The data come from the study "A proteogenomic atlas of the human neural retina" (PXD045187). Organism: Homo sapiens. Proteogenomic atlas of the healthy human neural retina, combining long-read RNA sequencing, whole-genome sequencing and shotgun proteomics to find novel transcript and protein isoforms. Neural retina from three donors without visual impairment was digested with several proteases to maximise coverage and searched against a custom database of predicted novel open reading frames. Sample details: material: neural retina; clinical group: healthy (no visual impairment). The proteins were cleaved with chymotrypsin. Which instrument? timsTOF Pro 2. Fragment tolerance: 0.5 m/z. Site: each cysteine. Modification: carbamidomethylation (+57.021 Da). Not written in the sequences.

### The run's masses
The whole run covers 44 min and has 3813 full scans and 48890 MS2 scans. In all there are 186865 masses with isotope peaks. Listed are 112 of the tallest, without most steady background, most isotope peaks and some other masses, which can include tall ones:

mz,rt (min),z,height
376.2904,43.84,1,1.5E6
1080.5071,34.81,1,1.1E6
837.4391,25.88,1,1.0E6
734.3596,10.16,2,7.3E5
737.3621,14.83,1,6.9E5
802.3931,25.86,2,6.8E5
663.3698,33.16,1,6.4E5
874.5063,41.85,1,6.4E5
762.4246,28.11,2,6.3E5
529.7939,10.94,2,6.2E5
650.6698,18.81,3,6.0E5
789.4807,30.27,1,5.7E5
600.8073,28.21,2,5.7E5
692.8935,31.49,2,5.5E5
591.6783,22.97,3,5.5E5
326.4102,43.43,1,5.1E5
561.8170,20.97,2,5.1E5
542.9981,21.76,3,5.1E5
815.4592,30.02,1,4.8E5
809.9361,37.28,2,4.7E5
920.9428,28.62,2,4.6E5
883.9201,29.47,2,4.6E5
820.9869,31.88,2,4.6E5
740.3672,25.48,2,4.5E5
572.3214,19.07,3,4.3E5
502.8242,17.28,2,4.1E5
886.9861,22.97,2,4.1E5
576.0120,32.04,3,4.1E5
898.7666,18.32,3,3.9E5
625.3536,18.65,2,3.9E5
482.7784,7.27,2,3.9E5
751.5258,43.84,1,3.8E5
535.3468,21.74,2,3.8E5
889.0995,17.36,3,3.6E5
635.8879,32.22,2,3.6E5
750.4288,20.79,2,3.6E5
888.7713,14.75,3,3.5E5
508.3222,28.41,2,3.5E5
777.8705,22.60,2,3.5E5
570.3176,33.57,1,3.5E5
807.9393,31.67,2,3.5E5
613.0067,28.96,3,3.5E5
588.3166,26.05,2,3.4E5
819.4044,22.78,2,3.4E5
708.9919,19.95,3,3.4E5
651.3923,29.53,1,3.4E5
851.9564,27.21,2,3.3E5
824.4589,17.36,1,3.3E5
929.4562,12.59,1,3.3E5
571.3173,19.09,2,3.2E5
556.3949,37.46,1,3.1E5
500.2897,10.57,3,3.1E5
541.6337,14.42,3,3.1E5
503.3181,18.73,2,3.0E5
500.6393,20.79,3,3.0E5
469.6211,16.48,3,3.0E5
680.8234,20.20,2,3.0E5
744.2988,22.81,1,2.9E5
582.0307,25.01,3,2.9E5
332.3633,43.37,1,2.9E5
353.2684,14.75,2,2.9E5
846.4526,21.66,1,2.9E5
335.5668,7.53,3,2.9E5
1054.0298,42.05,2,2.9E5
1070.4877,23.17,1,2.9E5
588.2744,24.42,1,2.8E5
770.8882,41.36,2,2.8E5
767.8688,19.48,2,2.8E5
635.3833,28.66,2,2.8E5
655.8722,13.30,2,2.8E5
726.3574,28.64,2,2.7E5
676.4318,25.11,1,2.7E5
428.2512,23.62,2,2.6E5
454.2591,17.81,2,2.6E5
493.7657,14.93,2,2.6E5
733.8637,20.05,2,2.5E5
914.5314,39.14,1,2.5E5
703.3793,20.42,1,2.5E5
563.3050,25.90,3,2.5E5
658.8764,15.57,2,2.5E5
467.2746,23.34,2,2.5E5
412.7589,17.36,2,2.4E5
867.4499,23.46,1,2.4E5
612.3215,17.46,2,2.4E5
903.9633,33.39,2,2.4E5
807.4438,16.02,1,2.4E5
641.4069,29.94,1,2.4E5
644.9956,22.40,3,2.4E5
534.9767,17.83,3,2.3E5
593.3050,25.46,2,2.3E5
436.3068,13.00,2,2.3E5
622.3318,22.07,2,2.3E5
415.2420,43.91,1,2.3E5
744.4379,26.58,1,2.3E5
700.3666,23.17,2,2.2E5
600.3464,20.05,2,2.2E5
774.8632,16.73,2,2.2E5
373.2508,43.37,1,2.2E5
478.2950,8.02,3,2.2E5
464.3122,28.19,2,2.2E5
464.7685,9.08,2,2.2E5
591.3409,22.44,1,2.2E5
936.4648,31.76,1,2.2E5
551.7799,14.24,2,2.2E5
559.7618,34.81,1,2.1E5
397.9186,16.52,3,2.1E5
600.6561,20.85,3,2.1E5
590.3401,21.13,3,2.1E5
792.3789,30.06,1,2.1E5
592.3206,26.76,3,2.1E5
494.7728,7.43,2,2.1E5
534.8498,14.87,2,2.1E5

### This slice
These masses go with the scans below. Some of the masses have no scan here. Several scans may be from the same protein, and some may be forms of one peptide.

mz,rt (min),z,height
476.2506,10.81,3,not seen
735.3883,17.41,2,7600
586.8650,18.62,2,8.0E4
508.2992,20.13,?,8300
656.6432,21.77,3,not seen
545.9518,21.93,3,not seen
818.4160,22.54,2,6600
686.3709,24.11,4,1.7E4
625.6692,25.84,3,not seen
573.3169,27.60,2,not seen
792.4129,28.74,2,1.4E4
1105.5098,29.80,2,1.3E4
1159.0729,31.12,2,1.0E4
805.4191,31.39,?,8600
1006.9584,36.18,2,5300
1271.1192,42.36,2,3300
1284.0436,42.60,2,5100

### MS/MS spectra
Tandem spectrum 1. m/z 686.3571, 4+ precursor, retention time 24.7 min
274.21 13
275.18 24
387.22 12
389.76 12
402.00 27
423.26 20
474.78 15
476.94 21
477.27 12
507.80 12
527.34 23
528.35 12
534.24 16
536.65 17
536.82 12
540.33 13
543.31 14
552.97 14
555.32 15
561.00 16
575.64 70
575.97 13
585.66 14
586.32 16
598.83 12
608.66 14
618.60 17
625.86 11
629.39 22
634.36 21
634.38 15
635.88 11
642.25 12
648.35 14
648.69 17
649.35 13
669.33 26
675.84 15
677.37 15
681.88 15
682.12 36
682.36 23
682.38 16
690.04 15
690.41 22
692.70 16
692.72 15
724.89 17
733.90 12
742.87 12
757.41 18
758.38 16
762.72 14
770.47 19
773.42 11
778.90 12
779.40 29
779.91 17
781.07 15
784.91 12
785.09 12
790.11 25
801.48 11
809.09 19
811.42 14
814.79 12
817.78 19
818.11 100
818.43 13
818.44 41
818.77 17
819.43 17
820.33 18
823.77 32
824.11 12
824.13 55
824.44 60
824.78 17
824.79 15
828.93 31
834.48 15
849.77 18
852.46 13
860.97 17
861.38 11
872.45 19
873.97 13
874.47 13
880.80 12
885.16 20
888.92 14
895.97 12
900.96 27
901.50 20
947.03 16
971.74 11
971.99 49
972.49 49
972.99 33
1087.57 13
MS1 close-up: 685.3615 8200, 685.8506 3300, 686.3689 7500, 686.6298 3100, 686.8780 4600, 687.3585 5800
Labelled peaks: none
Assignment: no peptide assigned

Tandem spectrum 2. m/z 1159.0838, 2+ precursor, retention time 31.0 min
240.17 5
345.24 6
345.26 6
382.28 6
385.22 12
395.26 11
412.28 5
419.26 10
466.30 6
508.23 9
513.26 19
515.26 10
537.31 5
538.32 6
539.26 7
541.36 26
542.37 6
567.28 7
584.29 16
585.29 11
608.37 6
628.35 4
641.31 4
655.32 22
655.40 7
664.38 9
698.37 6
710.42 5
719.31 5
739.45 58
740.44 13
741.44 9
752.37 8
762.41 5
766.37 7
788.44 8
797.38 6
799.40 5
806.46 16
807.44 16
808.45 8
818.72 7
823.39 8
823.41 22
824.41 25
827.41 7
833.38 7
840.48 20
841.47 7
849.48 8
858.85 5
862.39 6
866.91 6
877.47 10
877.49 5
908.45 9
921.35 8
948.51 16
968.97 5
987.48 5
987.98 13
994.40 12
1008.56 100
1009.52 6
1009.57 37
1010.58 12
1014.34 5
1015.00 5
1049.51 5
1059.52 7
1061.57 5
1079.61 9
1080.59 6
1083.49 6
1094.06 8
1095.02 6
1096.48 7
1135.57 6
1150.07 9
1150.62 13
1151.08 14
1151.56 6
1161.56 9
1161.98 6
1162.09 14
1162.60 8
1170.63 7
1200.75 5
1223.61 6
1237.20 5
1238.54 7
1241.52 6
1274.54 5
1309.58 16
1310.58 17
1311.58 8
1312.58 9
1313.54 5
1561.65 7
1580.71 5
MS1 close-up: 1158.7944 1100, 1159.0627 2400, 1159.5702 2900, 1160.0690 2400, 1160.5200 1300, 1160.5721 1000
Labelled peaks: 1008.56 is y(11), 739.45 is y(8), 541.36 is y(6), 823.41 is b(10), 840.48 is y(9), 513.26 is b(6), 584.29 is b(7), 1309.58 is b(16), 1150.62 is y(13), 740.44 is y(8) isotope, 1079.61 is y(12), 1150.07 is precursor-H2O++, 752.37 is b(9), 1096.48 is b(13), 1238.54 is b(15), 841.47 is y(9) isotope, 1009.52 is y(11) isotope, 345.24 is y(4), 1080.59 is y(12) isotope, 542.37 is y(6) isotope, 1061.57 is y(12)-H2O
Assignment: AASPGEAPAASEGAAAPATPTPVAAAL (90%)
From: Clathrin coat assembly protein AP180 (SNAP91, O60641)

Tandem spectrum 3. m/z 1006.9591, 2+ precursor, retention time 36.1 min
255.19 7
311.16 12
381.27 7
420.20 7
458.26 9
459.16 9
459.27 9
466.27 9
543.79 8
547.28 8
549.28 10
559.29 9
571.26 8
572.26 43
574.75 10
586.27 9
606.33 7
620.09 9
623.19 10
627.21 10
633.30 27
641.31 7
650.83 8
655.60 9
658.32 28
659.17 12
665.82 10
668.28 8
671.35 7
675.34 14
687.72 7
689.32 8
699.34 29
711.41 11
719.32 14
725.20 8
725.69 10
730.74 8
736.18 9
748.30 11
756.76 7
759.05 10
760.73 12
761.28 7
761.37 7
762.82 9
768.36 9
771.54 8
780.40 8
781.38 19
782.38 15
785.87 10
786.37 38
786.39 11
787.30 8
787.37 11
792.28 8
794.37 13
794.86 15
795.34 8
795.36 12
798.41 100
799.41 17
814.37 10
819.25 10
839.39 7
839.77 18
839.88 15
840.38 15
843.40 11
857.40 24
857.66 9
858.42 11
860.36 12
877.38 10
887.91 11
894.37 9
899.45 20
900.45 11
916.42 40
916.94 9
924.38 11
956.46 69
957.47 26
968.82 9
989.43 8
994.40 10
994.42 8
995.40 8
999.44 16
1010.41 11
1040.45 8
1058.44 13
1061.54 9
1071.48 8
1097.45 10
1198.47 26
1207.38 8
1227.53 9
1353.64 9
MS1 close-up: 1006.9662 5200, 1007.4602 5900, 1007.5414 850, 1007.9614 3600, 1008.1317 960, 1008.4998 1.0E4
Labelled peaks: 956.46 is b(9), 572.26 is y(4), 786.37 is b(7), 658.32 is b(6), 957.47 is b(9) isotope, 857.40 is b(8), 840.38 is b(8)-NH3, 659.17 is b(6) isotope, 311.16 is y(2) or b(3)-H2O, 924.38 is y(7)-H2O, 814.37 is y(6), 1227.53 is y(10), 768.36 is b(7)-H2O, 458.26 is b(4), 559.29 is a(5), 1071.48 is b(10), 668.28 is y(5)-NH3, 1040.45 is y(8)-NH3, 839.39 is b(8)-H2O, 641.31 is b(6)-NH3
Assignment: LSQEEAQAVDQELFNEY (99%)
From: NAD(P)H-hydrate epimerase (NAXE, Q8NCW5)

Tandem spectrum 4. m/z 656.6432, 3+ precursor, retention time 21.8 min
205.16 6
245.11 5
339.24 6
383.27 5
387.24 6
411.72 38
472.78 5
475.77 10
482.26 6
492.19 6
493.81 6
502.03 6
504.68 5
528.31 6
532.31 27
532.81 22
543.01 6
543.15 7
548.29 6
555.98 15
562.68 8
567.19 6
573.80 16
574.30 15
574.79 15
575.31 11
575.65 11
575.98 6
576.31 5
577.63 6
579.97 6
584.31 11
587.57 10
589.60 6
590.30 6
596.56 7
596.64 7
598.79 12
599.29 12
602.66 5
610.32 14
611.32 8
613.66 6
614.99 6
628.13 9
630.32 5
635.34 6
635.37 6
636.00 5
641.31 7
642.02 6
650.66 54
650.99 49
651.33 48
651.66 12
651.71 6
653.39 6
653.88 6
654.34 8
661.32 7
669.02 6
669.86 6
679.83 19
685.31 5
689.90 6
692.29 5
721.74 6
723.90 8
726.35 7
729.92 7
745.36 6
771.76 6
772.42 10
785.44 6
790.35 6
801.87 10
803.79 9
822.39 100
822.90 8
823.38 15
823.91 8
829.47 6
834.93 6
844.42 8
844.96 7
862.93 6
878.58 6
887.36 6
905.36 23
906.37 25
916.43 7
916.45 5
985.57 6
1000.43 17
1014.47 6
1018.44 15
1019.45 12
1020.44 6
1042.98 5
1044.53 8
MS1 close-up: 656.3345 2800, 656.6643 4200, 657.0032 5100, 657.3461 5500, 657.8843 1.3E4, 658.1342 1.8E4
Labelled peaks: 822.39 is y(7), 650.66 is precursor-H2O+++, 411.72 is y(7)++, 532.31 is y(9)++, 905.36 is b(8), 679.83 is b(12)++, 1000.43 is b(9)-H2O, 573.80 is b(10)++, 1018.44 is b(9), 610.32 is y(5), 1019.45 is b(9) isotope, 772.42 is b(7)-H2O, 475.77 is y(8)++, 790.35 is b(7), 245.11 is b(2)
Assignment: EDGCKTVDLKPDWGKGY (99%)
From: Stress-induced-phosphoprotein 1 (STIP1, P31948)

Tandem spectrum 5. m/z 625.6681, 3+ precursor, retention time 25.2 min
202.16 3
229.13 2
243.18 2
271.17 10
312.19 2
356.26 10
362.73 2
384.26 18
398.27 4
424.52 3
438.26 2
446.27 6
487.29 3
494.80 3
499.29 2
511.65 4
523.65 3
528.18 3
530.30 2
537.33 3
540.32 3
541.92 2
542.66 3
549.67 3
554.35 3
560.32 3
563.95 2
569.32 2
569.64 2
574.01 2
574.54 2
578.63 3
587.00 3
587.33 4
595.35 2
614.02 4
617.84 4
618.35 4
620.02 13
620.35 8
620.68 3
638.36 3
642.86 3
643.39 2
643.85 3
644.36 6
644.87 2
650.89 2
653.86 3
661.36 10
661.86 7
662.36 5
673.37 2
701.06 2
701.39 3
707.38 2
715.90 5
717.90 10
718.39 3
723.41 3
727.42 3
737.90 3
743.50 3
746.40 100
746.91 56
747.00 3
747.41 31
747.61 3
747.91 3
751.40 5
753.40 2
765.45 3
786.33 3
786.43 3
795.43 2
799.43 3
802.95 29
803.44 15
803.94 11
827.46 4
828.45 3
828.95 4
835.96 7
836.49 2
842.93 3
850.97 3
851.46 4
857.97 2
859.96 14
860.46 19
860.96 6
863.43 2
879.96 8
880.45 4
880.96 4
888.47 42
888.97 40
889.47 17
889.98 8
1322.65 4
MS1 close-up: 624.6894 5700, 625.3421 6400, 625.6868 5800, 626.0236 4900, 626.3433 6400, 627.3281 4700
Labelled peaks: 746.40 is y(6), 888.47 is y(17)++, 802.95 is y(15)++, 384.26 is b(4), 859.96 is y(16)++, 620.02 is precursor-H2O+++, 356.26 is a(4), 271.17 is b(3), 717.90 is y(13)++, 661.36 is y(12)++, 446.27 is y(3), 618.35 is y(5), 554.35 is b(6), 799.43 is b(9), 243.18 is a(3)
Assignment: VGNLGISGTTTKKGDLQW (99%)
From: Clathrin coat assembly protein AP180 (SNAP91, O60641)

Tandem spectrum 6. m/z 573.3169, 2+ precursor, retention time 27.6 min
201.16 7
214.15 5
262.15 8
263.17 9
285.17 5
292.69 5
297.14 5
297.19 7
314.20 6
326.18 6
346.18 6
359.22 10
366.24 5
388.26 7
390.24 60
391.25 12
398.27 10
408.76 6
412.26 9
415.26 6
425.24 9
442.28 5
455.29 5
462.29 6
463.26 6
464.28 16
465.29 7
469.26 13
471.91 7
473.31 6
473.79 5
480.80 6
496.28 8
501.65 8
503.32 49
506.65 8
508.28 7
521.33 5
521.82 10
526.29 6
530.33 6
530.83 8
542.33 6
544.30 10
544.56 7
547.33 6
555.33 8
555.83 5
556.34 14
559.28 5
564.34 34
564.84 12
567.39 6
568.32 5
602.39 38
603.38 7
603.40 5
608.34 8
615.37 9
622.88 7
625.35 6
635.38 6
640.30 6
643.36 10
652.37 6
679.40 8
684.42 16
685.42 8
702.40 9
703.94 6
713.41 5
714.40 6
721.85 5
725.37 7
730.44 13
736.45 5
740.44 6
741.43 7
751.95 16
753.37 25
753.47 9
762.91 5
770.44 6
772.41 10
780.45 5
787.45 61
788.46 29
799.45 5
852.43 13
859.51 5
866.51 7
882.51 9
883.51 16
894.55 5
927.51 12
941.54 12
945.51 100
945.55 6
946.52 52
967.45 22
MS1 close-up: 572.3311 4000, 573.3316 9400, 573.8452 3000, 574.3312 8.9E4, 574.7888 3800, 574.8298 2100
Labelled peaks: 945.51 is y(9), 787.45 is y(7), 390.24 is y(3), 503.32 is y(4), 602.39 is y(5), 564.34 is precursor-H2O++, 788.46 is y(7) isotope, 730.44 is y(6), 927.51 is y(9)-H2O, 391.25 is y(3) isotope, 941.54 is b(10), 359.22 is b(4), 643.36 is b(7), 398.27 is b(5)-H2O, 544.30 is b(6), 615.37 is a(7), 262.15 is y(2), 201.16 is b(2), 866.51 is b(9)-H2O, 603.38 is y(5) isotope, 526.29 is b(6)-H2O, 625.35 is b(7)-H2O, 770.44 is y(7)-NH3, 713.41 is y(6)-NH3
Assignment: SLGTGQVIKGW (99%)
From: Peptidyl-prolyl cis-trans isomerase FKBP2 (FKBP2, P26885)

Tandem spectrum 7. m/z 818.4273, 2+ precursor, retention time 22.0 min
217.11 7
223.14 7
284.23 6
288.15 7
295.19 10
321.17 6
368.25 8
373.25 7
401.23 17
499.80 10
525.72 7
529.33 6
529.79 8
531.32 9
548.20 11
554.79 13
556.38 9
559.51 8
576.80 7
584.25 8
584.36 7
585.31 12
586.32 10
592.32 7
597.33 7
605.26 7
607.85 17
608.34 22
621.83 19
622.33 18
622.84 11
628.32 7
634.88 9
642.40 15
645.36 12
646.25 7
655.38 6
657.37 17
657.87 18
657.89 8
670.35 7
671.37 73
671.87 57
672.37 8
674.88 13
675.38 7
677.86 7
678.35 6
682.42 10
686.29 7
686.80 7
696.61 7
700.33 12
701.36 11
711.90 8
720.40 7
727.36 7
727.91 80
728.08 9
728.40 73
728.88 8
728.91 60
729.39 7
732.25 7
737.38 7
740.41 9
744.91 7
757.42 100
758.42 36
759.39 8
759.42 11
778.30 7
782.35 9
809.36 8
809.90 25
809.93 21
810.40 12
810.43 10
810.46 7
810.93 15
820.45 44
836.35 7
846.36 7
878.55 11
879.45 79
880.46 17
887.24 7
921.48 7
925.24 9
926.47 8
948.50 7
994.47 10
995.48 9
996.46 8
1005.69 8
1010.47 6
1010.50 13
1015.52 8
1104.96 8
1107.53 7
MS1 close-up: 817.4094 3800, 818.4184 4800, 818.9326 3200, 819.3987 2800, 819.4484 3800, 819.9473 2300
Labelled peaks: 757.42 is b(7), 727.91 is b(13)++, 879.45 is y(7), 671.37 is b(12)++, 758.42 is b(7) isotope, 880.46 is y(7) isotope, 401.23 is b(4), 642.40 is b(6), 674.88 is y(11)++, 645.36 is y(5), 295.19 is y(2), 994.47 is y(8), 531.32 is y(4), 740.41 is b(7)-NH3, 782.35 is y(6), 288.15 is b(3), 1107.53 is y(9), 836.35 is b(8)-H2O, 628.32 is y(5)-NH3, 373.25 is a(4), 217.11 is b(2), 529.33 is b(5)
Assignment: SEAIKLDPHNHVLY (99%)
From: Stress-induced-phosphoprotein 1 (STIP1, P31948)

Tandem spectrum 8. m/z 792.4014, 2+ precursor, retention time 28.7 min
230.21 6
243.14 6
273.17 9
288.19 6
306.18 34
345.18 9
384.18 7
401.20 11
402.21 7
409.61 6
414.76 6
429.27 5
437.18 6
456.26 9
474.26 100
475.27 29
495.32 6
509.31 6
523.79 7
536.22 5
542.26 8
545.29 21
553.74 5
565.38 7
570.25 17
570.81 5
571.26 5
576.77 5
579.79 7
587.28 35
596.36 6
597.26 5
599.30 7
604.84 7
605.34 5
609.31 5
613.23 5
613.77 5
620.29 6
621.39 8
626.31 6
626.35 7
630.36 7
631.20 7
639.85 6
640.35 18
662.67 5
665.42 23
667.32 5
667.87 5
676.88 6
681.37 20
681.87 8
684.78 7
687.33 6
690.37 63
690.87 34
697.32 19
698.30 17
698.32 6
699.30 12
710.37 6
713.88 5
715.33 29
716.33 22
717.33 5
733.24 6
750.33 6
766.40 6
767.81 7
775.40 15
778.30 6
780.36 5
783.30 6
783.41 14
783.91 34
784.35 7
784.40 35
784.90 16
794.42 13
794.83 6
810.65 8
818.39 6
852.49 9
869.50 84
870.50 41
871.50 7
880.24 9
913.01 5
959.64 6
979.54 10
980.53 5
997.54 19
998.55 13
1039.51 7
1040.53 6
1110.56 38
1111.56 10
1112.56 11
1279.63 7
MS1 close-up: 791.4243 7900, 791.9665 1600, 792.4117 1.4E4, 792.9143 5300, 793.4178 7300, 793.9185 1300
Labelled peaks: 474.26 is y(4), 869.50 is y(8), 690.37 is b(14)++, 870.50 is y(8) isotope, 1110.56 is b(11), 587.28 is b(6), 306.18 is y(2), 475.27 is y(4) isotope, 715.33 is b(7), 545.29 is y(5), 997.54 is y(9), 697.32 is b(7)-H2O, 570.25 is b(6)-NH3, 783.41 is precursor-H2O++, 998.55 is y(9) isotope, 794.42 is b(8)-H2O, 401.20 is b(5), 979.54 is y(9)-H2O, 1111.56 is b(11) isotope, 852.49 is y(8)-NH3, 456.26 is y(4)-H2O, 626.35 is y(6)-H2O, 384.18 is b(5)-NH3, 1279.63 is y(11)-H2O, 1039.51 is b(10), 687.33 is a(7), 288.19 is y(2)-H2O
Assignment: TGGANWQPKVAPATW (99%)
From: Clathrin coat assembly protein AP180 (SNAP91, O60641)

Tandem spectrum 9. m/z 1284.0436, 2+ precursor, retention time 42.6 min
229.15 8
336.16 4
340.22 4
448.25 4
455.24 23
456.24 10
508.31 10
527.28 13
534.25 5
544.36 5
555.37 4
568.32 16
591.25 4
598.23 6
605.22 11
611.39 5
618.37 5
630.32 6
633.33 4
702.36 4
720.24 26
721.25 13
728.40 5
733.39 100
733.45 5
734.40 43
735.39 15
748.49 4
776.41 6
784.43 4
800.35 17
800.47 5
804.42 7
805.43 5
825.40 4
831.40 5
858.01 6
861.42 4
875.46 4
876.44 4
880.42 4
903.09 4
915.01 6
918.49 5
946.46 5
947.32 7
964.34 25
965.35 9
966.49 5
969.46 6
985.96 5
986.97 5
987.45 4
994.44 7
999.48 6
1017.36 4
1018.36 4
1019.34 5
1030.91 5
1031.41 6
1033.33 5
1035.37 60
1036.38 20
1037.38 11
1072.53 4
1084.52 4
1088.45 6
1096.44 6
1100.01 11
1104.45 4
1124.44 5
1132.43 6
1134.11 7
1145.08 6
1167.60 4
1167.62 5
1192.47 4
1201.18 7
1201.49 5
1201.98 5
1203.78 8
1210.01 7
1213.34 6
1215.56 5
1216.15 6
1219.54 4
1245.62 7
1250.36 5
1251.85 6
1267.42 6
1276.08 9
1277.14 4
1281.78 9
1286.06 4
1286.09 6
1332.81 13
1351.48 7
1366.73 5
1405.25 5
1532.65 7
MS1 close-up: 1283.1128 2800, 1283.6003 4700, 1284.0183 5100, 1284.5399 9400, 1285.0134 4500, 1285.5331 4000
Labelled peaks: 733.39 is y(6), 1035.37 is b(10), 720.24 is b(7), 964.34 is b(9), 1036.38 is b(10) isotope, 800.35 is b(8)-NH3, 721.25 is b(7) isotope, 605.22 is b(6), 965.35 is b(9) isotope, 804.42 is y(7), 1532.65 is y(15), 947.32 is b(9)-NH3, 1132.43 is b(11), 618.37 is y(5)-H2O, 1018.36 is b(10)-NH3, 1104.45 is a(11), 875.46 is y(8), 1017.36 is b(10)-H2O
Assignment: DACSGNDPFAPSEGSAEAAPELDLF (90%)
From: Clathrin coat assembly protein AP180 (SNAP91, O60641)

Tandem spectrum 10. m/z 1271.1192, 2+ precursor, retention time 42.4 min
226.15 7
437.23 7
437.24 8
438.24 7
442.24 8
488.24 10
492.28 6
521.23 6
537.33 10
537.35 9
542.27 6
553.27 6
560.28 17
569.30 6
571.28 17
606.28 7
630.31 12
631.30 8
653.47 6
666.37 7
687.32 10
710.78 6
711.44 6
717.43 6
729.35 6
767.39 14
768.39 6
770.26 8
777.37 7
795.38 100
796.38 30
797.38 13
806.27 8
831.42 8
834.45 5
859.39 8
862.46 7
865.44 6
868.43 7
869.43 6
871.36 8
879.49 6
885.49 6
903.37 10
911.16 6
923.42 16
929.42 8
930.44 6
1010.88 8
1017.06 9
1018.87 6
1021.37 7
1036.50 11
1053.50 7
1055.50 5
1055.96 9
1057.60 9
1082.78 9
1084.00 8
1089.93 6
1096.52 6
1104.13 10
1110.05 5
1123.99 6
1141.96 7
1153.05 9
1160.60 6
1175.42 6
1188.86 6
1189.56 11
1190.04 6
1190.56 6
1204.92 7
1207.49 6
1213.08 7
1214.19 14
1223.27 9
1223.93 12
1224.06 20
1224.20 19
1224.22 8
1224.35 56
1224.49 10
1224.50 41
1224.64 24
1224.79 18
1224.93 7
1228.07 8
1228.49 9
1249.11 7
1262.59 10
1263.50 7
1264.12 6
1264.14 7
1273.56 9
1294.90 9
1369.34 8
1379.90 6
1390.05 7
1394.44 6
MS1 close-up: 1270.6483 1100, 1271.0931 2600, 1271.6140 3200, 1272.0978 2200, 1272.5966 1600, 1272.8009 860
Labelled peaks: 795.38 is y(7), 796.38 is y(7) isotope, 571.28 is b(6), 923.42 is y(8), 767.39 is b(8), 1036.50 is y(9) or b(11), 437.24 is y(4), 868.43 is b(9), 777.37 is y(7)-H2O, 553.27 is b(6)-H2O, 768.39 is b(8) isotope
Assignment: MAPSPSPVTPAQNNLLQPNFEAAF (90%)
From: Clathrin coat assembly protein AP180 (SNAP91, O60641)

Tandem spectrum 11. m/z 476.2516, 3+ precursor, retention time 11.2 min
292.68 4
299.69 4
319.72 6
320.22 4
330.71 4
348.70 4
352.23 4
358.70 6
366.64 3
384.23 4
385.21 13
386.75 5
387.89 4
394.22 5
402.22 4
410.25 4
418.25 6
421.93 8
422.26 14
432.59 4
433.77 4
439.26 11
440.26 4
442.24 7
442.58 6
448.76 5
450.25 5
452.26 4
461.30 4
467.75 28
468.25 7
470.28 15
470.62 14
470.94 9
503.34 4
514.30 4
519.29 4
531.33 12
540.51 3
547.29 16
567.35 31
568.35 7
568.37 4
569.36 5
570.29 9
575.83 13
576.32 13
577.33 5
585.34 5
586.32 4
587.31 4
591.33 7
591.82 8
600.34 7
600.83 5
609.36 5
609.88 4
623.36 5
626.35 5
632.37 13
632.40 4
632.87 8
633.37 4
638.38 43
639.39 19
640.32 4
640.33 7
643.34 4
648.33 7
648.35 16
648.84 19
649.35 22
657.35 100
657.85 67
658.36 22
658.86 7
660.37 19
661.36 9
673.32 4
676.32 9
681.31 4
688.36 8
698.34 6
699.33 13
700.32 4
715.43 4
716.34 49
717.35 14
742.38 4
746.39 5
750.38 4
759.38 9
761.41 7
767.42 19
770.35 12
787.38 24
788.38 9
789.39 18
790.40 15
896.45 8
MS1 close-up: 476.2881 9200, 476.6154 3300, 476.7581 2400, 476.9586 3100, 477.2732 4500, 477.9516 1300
Labelled peaks: 657.35 is y(10)++, 638.38 is y(5), 567.35 is y(4), 767.42 is y(6), 660.37 is b(5), 639.39 is y(5) isotope, 789.39 is b(6), 470.28 is precursor-H2O+++, 531.33 is b(4), 439.26 is y(3), 661.36 is b(5) isotope, 421.93 is b(7)-H2O++, 896.45 is y(7), 568.35 is y(4) isotope, 440.26 is y(3) isotope
Assignment: LNRFEEAKRTY (99%)
From: Stress-induced-phosphoprotein 1 (STIP1, P31948)

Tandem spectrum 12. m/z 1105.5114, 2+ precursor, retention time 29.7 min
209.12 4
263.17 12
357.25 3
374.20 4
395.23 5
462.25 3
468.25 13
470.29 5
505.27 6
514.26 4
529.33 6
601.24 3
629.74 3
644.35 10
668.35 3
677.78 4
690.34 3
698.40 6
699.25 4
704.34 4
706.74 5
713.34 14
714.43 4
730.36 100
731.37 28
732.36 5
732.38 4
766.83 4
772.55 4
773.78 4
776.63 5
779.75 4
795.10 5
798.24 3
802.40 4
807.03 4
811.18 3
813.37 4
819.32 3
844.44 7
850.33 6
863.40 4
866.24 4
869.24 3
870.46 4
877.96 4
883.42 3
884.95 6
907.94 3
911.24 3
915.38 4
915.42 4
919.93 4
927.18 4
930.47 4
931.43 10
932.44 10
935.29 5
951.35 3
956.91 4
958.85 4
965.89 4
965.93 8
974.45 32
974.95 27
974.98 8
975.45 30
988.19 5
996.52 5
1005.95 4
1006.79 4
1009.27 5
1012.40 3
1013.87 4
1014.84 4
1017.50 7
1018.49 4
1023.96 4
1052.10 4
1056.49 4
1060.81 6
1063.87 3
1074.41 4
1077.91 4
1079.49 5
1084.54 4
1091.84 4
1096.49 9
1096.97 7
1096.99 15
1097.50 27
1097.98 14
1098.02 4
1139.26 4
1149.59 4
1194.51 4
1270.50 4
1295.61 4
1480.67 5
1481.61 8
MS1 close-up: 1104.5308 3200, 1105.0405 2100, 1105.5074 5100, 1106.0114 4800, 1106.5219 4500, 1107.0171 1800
Labelled peaks: 730.36 is y(6), 974.45 is b(18)++, 731.37 is y(6) isotope, 1097.50 is precursor-NH3++, 713.34 is y(6)-NH3, 263.17 is y(2), 931.43 is b(9), 644.35 is b(6), 1096.49 is precursor-H2O++, 965.93 is b(18)-NH3++ or b(18)-H2O++, 1017.50 is y(9), 505.27 is y(4), 529.33 is b(5), 1480.67 is b(14), 1018.49 is y(9) isotope, 374.20 is y(3)-NH3, 802.40 is b(8), 930.47 is y(8), 714.43 is y(6)-NH3 isotope
Assignment: TGKLEDGTEFDSSLPQNQPF (90%)
From: Peptidyl-prolyl cis-trans isomerase FKBP2 (FKBP2, P26885)

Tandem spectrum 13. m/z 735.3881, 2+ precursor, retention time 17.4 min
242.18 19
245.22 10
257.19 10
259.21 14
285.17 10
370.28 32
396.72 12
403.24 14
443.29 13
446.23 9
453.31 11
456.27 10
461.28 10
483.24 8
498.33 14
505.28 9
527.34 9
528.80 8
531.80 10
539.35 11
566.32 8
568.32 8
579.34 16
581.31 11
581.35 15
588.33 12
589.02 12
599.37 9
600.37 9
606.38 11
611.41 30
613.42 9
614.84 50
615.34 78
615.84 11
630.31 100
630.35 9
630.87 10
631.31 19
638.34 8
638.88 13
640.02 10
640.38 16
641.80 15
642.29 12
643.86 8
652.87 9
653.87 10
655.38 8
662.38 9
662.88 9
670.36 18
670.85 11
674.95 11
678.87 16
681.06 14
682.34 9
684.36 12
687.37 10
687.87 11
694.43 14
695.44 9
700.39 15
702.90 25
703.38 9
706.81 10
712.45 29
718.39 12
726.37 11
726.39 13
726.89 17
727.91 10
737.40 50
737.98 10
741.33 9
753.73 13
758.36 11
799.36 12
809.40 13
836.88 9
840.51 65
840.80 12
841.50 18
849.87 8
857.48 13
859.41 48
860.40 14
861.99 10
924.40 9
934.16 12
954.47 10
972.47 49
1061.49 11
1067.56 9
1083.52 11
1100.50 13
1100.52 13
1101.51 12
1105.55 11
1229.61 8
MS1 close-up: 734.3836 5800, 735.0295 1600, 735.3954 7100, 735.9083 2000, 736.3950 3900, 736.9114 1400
Labelled peaks: 630.31 is y(5), 840.51 is b(7), 614.84 is y(10)++, 972.47 is y(8), 859.41 is y(7), 370.28 is b(3), 611.41 is b(5), 712.45 is b(6), 242.18 is b(2), 678.87 is y(11)++, 860.40 is y(7) isotope, 498.33 is b(4), 694.43 is b(6)-H2O, 1100.52 is y(9), 726.39 is precursor-H2O++, 1101.51 is y(9) isotope, 758.36 is y(6), 1083.52 is y(9)-NH3, 285.17 is y(2)-H2O, 954.47 is y(8)-H2O, 741.33 is y(6)-NH3
Assignment: LQKQLTQPETHF (99%)
From: Drebrin-like protein (DBNL, Q9UJU6)

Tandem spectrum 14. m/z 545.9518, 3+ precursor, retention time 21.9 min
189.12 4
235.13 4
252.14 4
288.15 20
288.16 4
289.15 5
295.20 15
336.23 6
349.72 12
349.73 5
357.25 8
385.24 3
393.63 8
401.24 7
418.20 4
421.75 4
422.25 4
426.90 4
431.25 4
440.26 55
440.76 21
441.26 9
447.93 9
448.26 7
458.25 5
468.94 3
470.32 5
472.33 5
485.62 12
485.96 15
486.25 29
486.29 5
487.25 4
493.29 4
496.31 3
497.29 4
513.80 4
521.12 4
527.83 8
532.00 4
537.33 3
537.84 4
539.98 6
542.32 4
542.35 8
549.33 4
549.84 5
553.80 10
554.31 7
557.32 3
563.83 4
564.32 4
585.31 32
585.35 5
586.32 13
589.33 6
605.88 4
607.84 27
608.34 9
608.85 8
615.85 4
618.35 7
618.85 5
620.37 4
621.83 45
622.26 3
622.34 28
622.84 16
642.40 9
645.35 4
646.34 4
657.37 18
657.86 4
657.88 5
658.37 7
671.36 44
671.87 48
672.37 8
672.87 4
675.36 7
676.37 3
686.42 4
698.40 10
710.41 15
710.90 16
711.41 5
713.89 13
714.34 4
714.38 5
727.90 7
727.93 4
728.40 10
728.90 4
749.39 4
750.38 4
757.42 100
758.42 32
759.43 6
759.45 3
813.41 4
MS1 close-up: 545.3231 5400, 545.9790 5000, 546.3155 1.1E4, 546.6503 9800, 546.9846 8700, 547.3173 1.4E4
The same neutral mass as scan 7, in a different charge state and at about the same time. Recurring here: scan 7's b(3), b(4), b(6), b(7), b(12)++, y(2) and y(5).
Labelled peaks: 757.42 is b(7), 440.26 is y(7)++, 621.83 is b(11)++, 671.36 is b(12)++, 758.42 is b(7) isotope, 288.15 is b(3), 710.41 is y(12)++, 295.20 is y(2), 485.96 is b(13)+++, 642.40 is b(6), 401.24 is b(4), 645.35 is y(5)
Assignment: SEAIKLDPHNHVLY (99%)
From: Stress-induced-phosphoprotein 1 (STIP1, P31948)

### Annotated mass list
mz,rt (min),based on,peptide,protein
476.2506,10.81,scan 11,LNRFEEAKRTY,STIP1
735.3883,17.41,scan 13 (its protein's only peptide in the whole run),LQKQLTQPETHF,DBNL (rests on one peptide)
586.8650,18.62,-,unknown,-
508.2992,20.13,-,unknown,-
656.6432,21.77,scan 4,EDGCKTVDLKPDWGKGY,STIP1
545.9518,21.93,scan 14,SEAIKLDPHNHVLY,STIP1
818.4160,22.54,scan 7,SEAIKLDPHNHVLY,STIP1
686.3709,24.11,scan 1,unknown,-
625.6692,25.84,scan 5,VGNLGISGTTTKKGDLQW,SNAP91
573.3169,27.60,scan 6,SLGTGQVIKGW,FKBP2
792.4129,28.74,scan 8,TGGANWQPKVAPATW,SNAP91
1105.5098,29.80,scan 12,TGKLEDGTEFDSSLPQNQPF,FKBP2
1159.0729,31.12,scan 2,AASPGEAPAASEGAAAPATPTPVAAAL,SNAP91
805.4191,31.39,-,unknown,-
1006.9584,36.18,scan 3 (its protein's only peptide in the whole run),LSQEEAQAVDQELFNEY,NAXE (rests on one peptide)
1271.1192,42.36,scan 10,MAPSPSPVTPAQNNLLQPNFEAAF,SNAP91
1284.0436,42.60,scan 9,DACSGNDPFAPSEGSAEAAPELDLF,SNAP91

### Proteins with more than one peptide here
- Scans 2, 5, 8, 9 and 10: 5 peptides of Clathrin coat assembly protein AP180 (SNAP91, O60641). These scans cover residues 445-496, 678-701, 765-782 and 790-804 of its 907 residues.
- Scans 4, 7, 11 and 14: 3 peptides of Stress-induced-phosphoprotein 1 (STIP1, P31948). These scans cover residues 28-41, 59-75 and 85-95 of its 543 residues.
- Scans 6 and 12: 2 peptides of Peptidyl-prolyl cis-trans isomerase FKBP2 (FKBP2, P26885). These scans cover residues 57-76 and 79-89 of its 142 residues.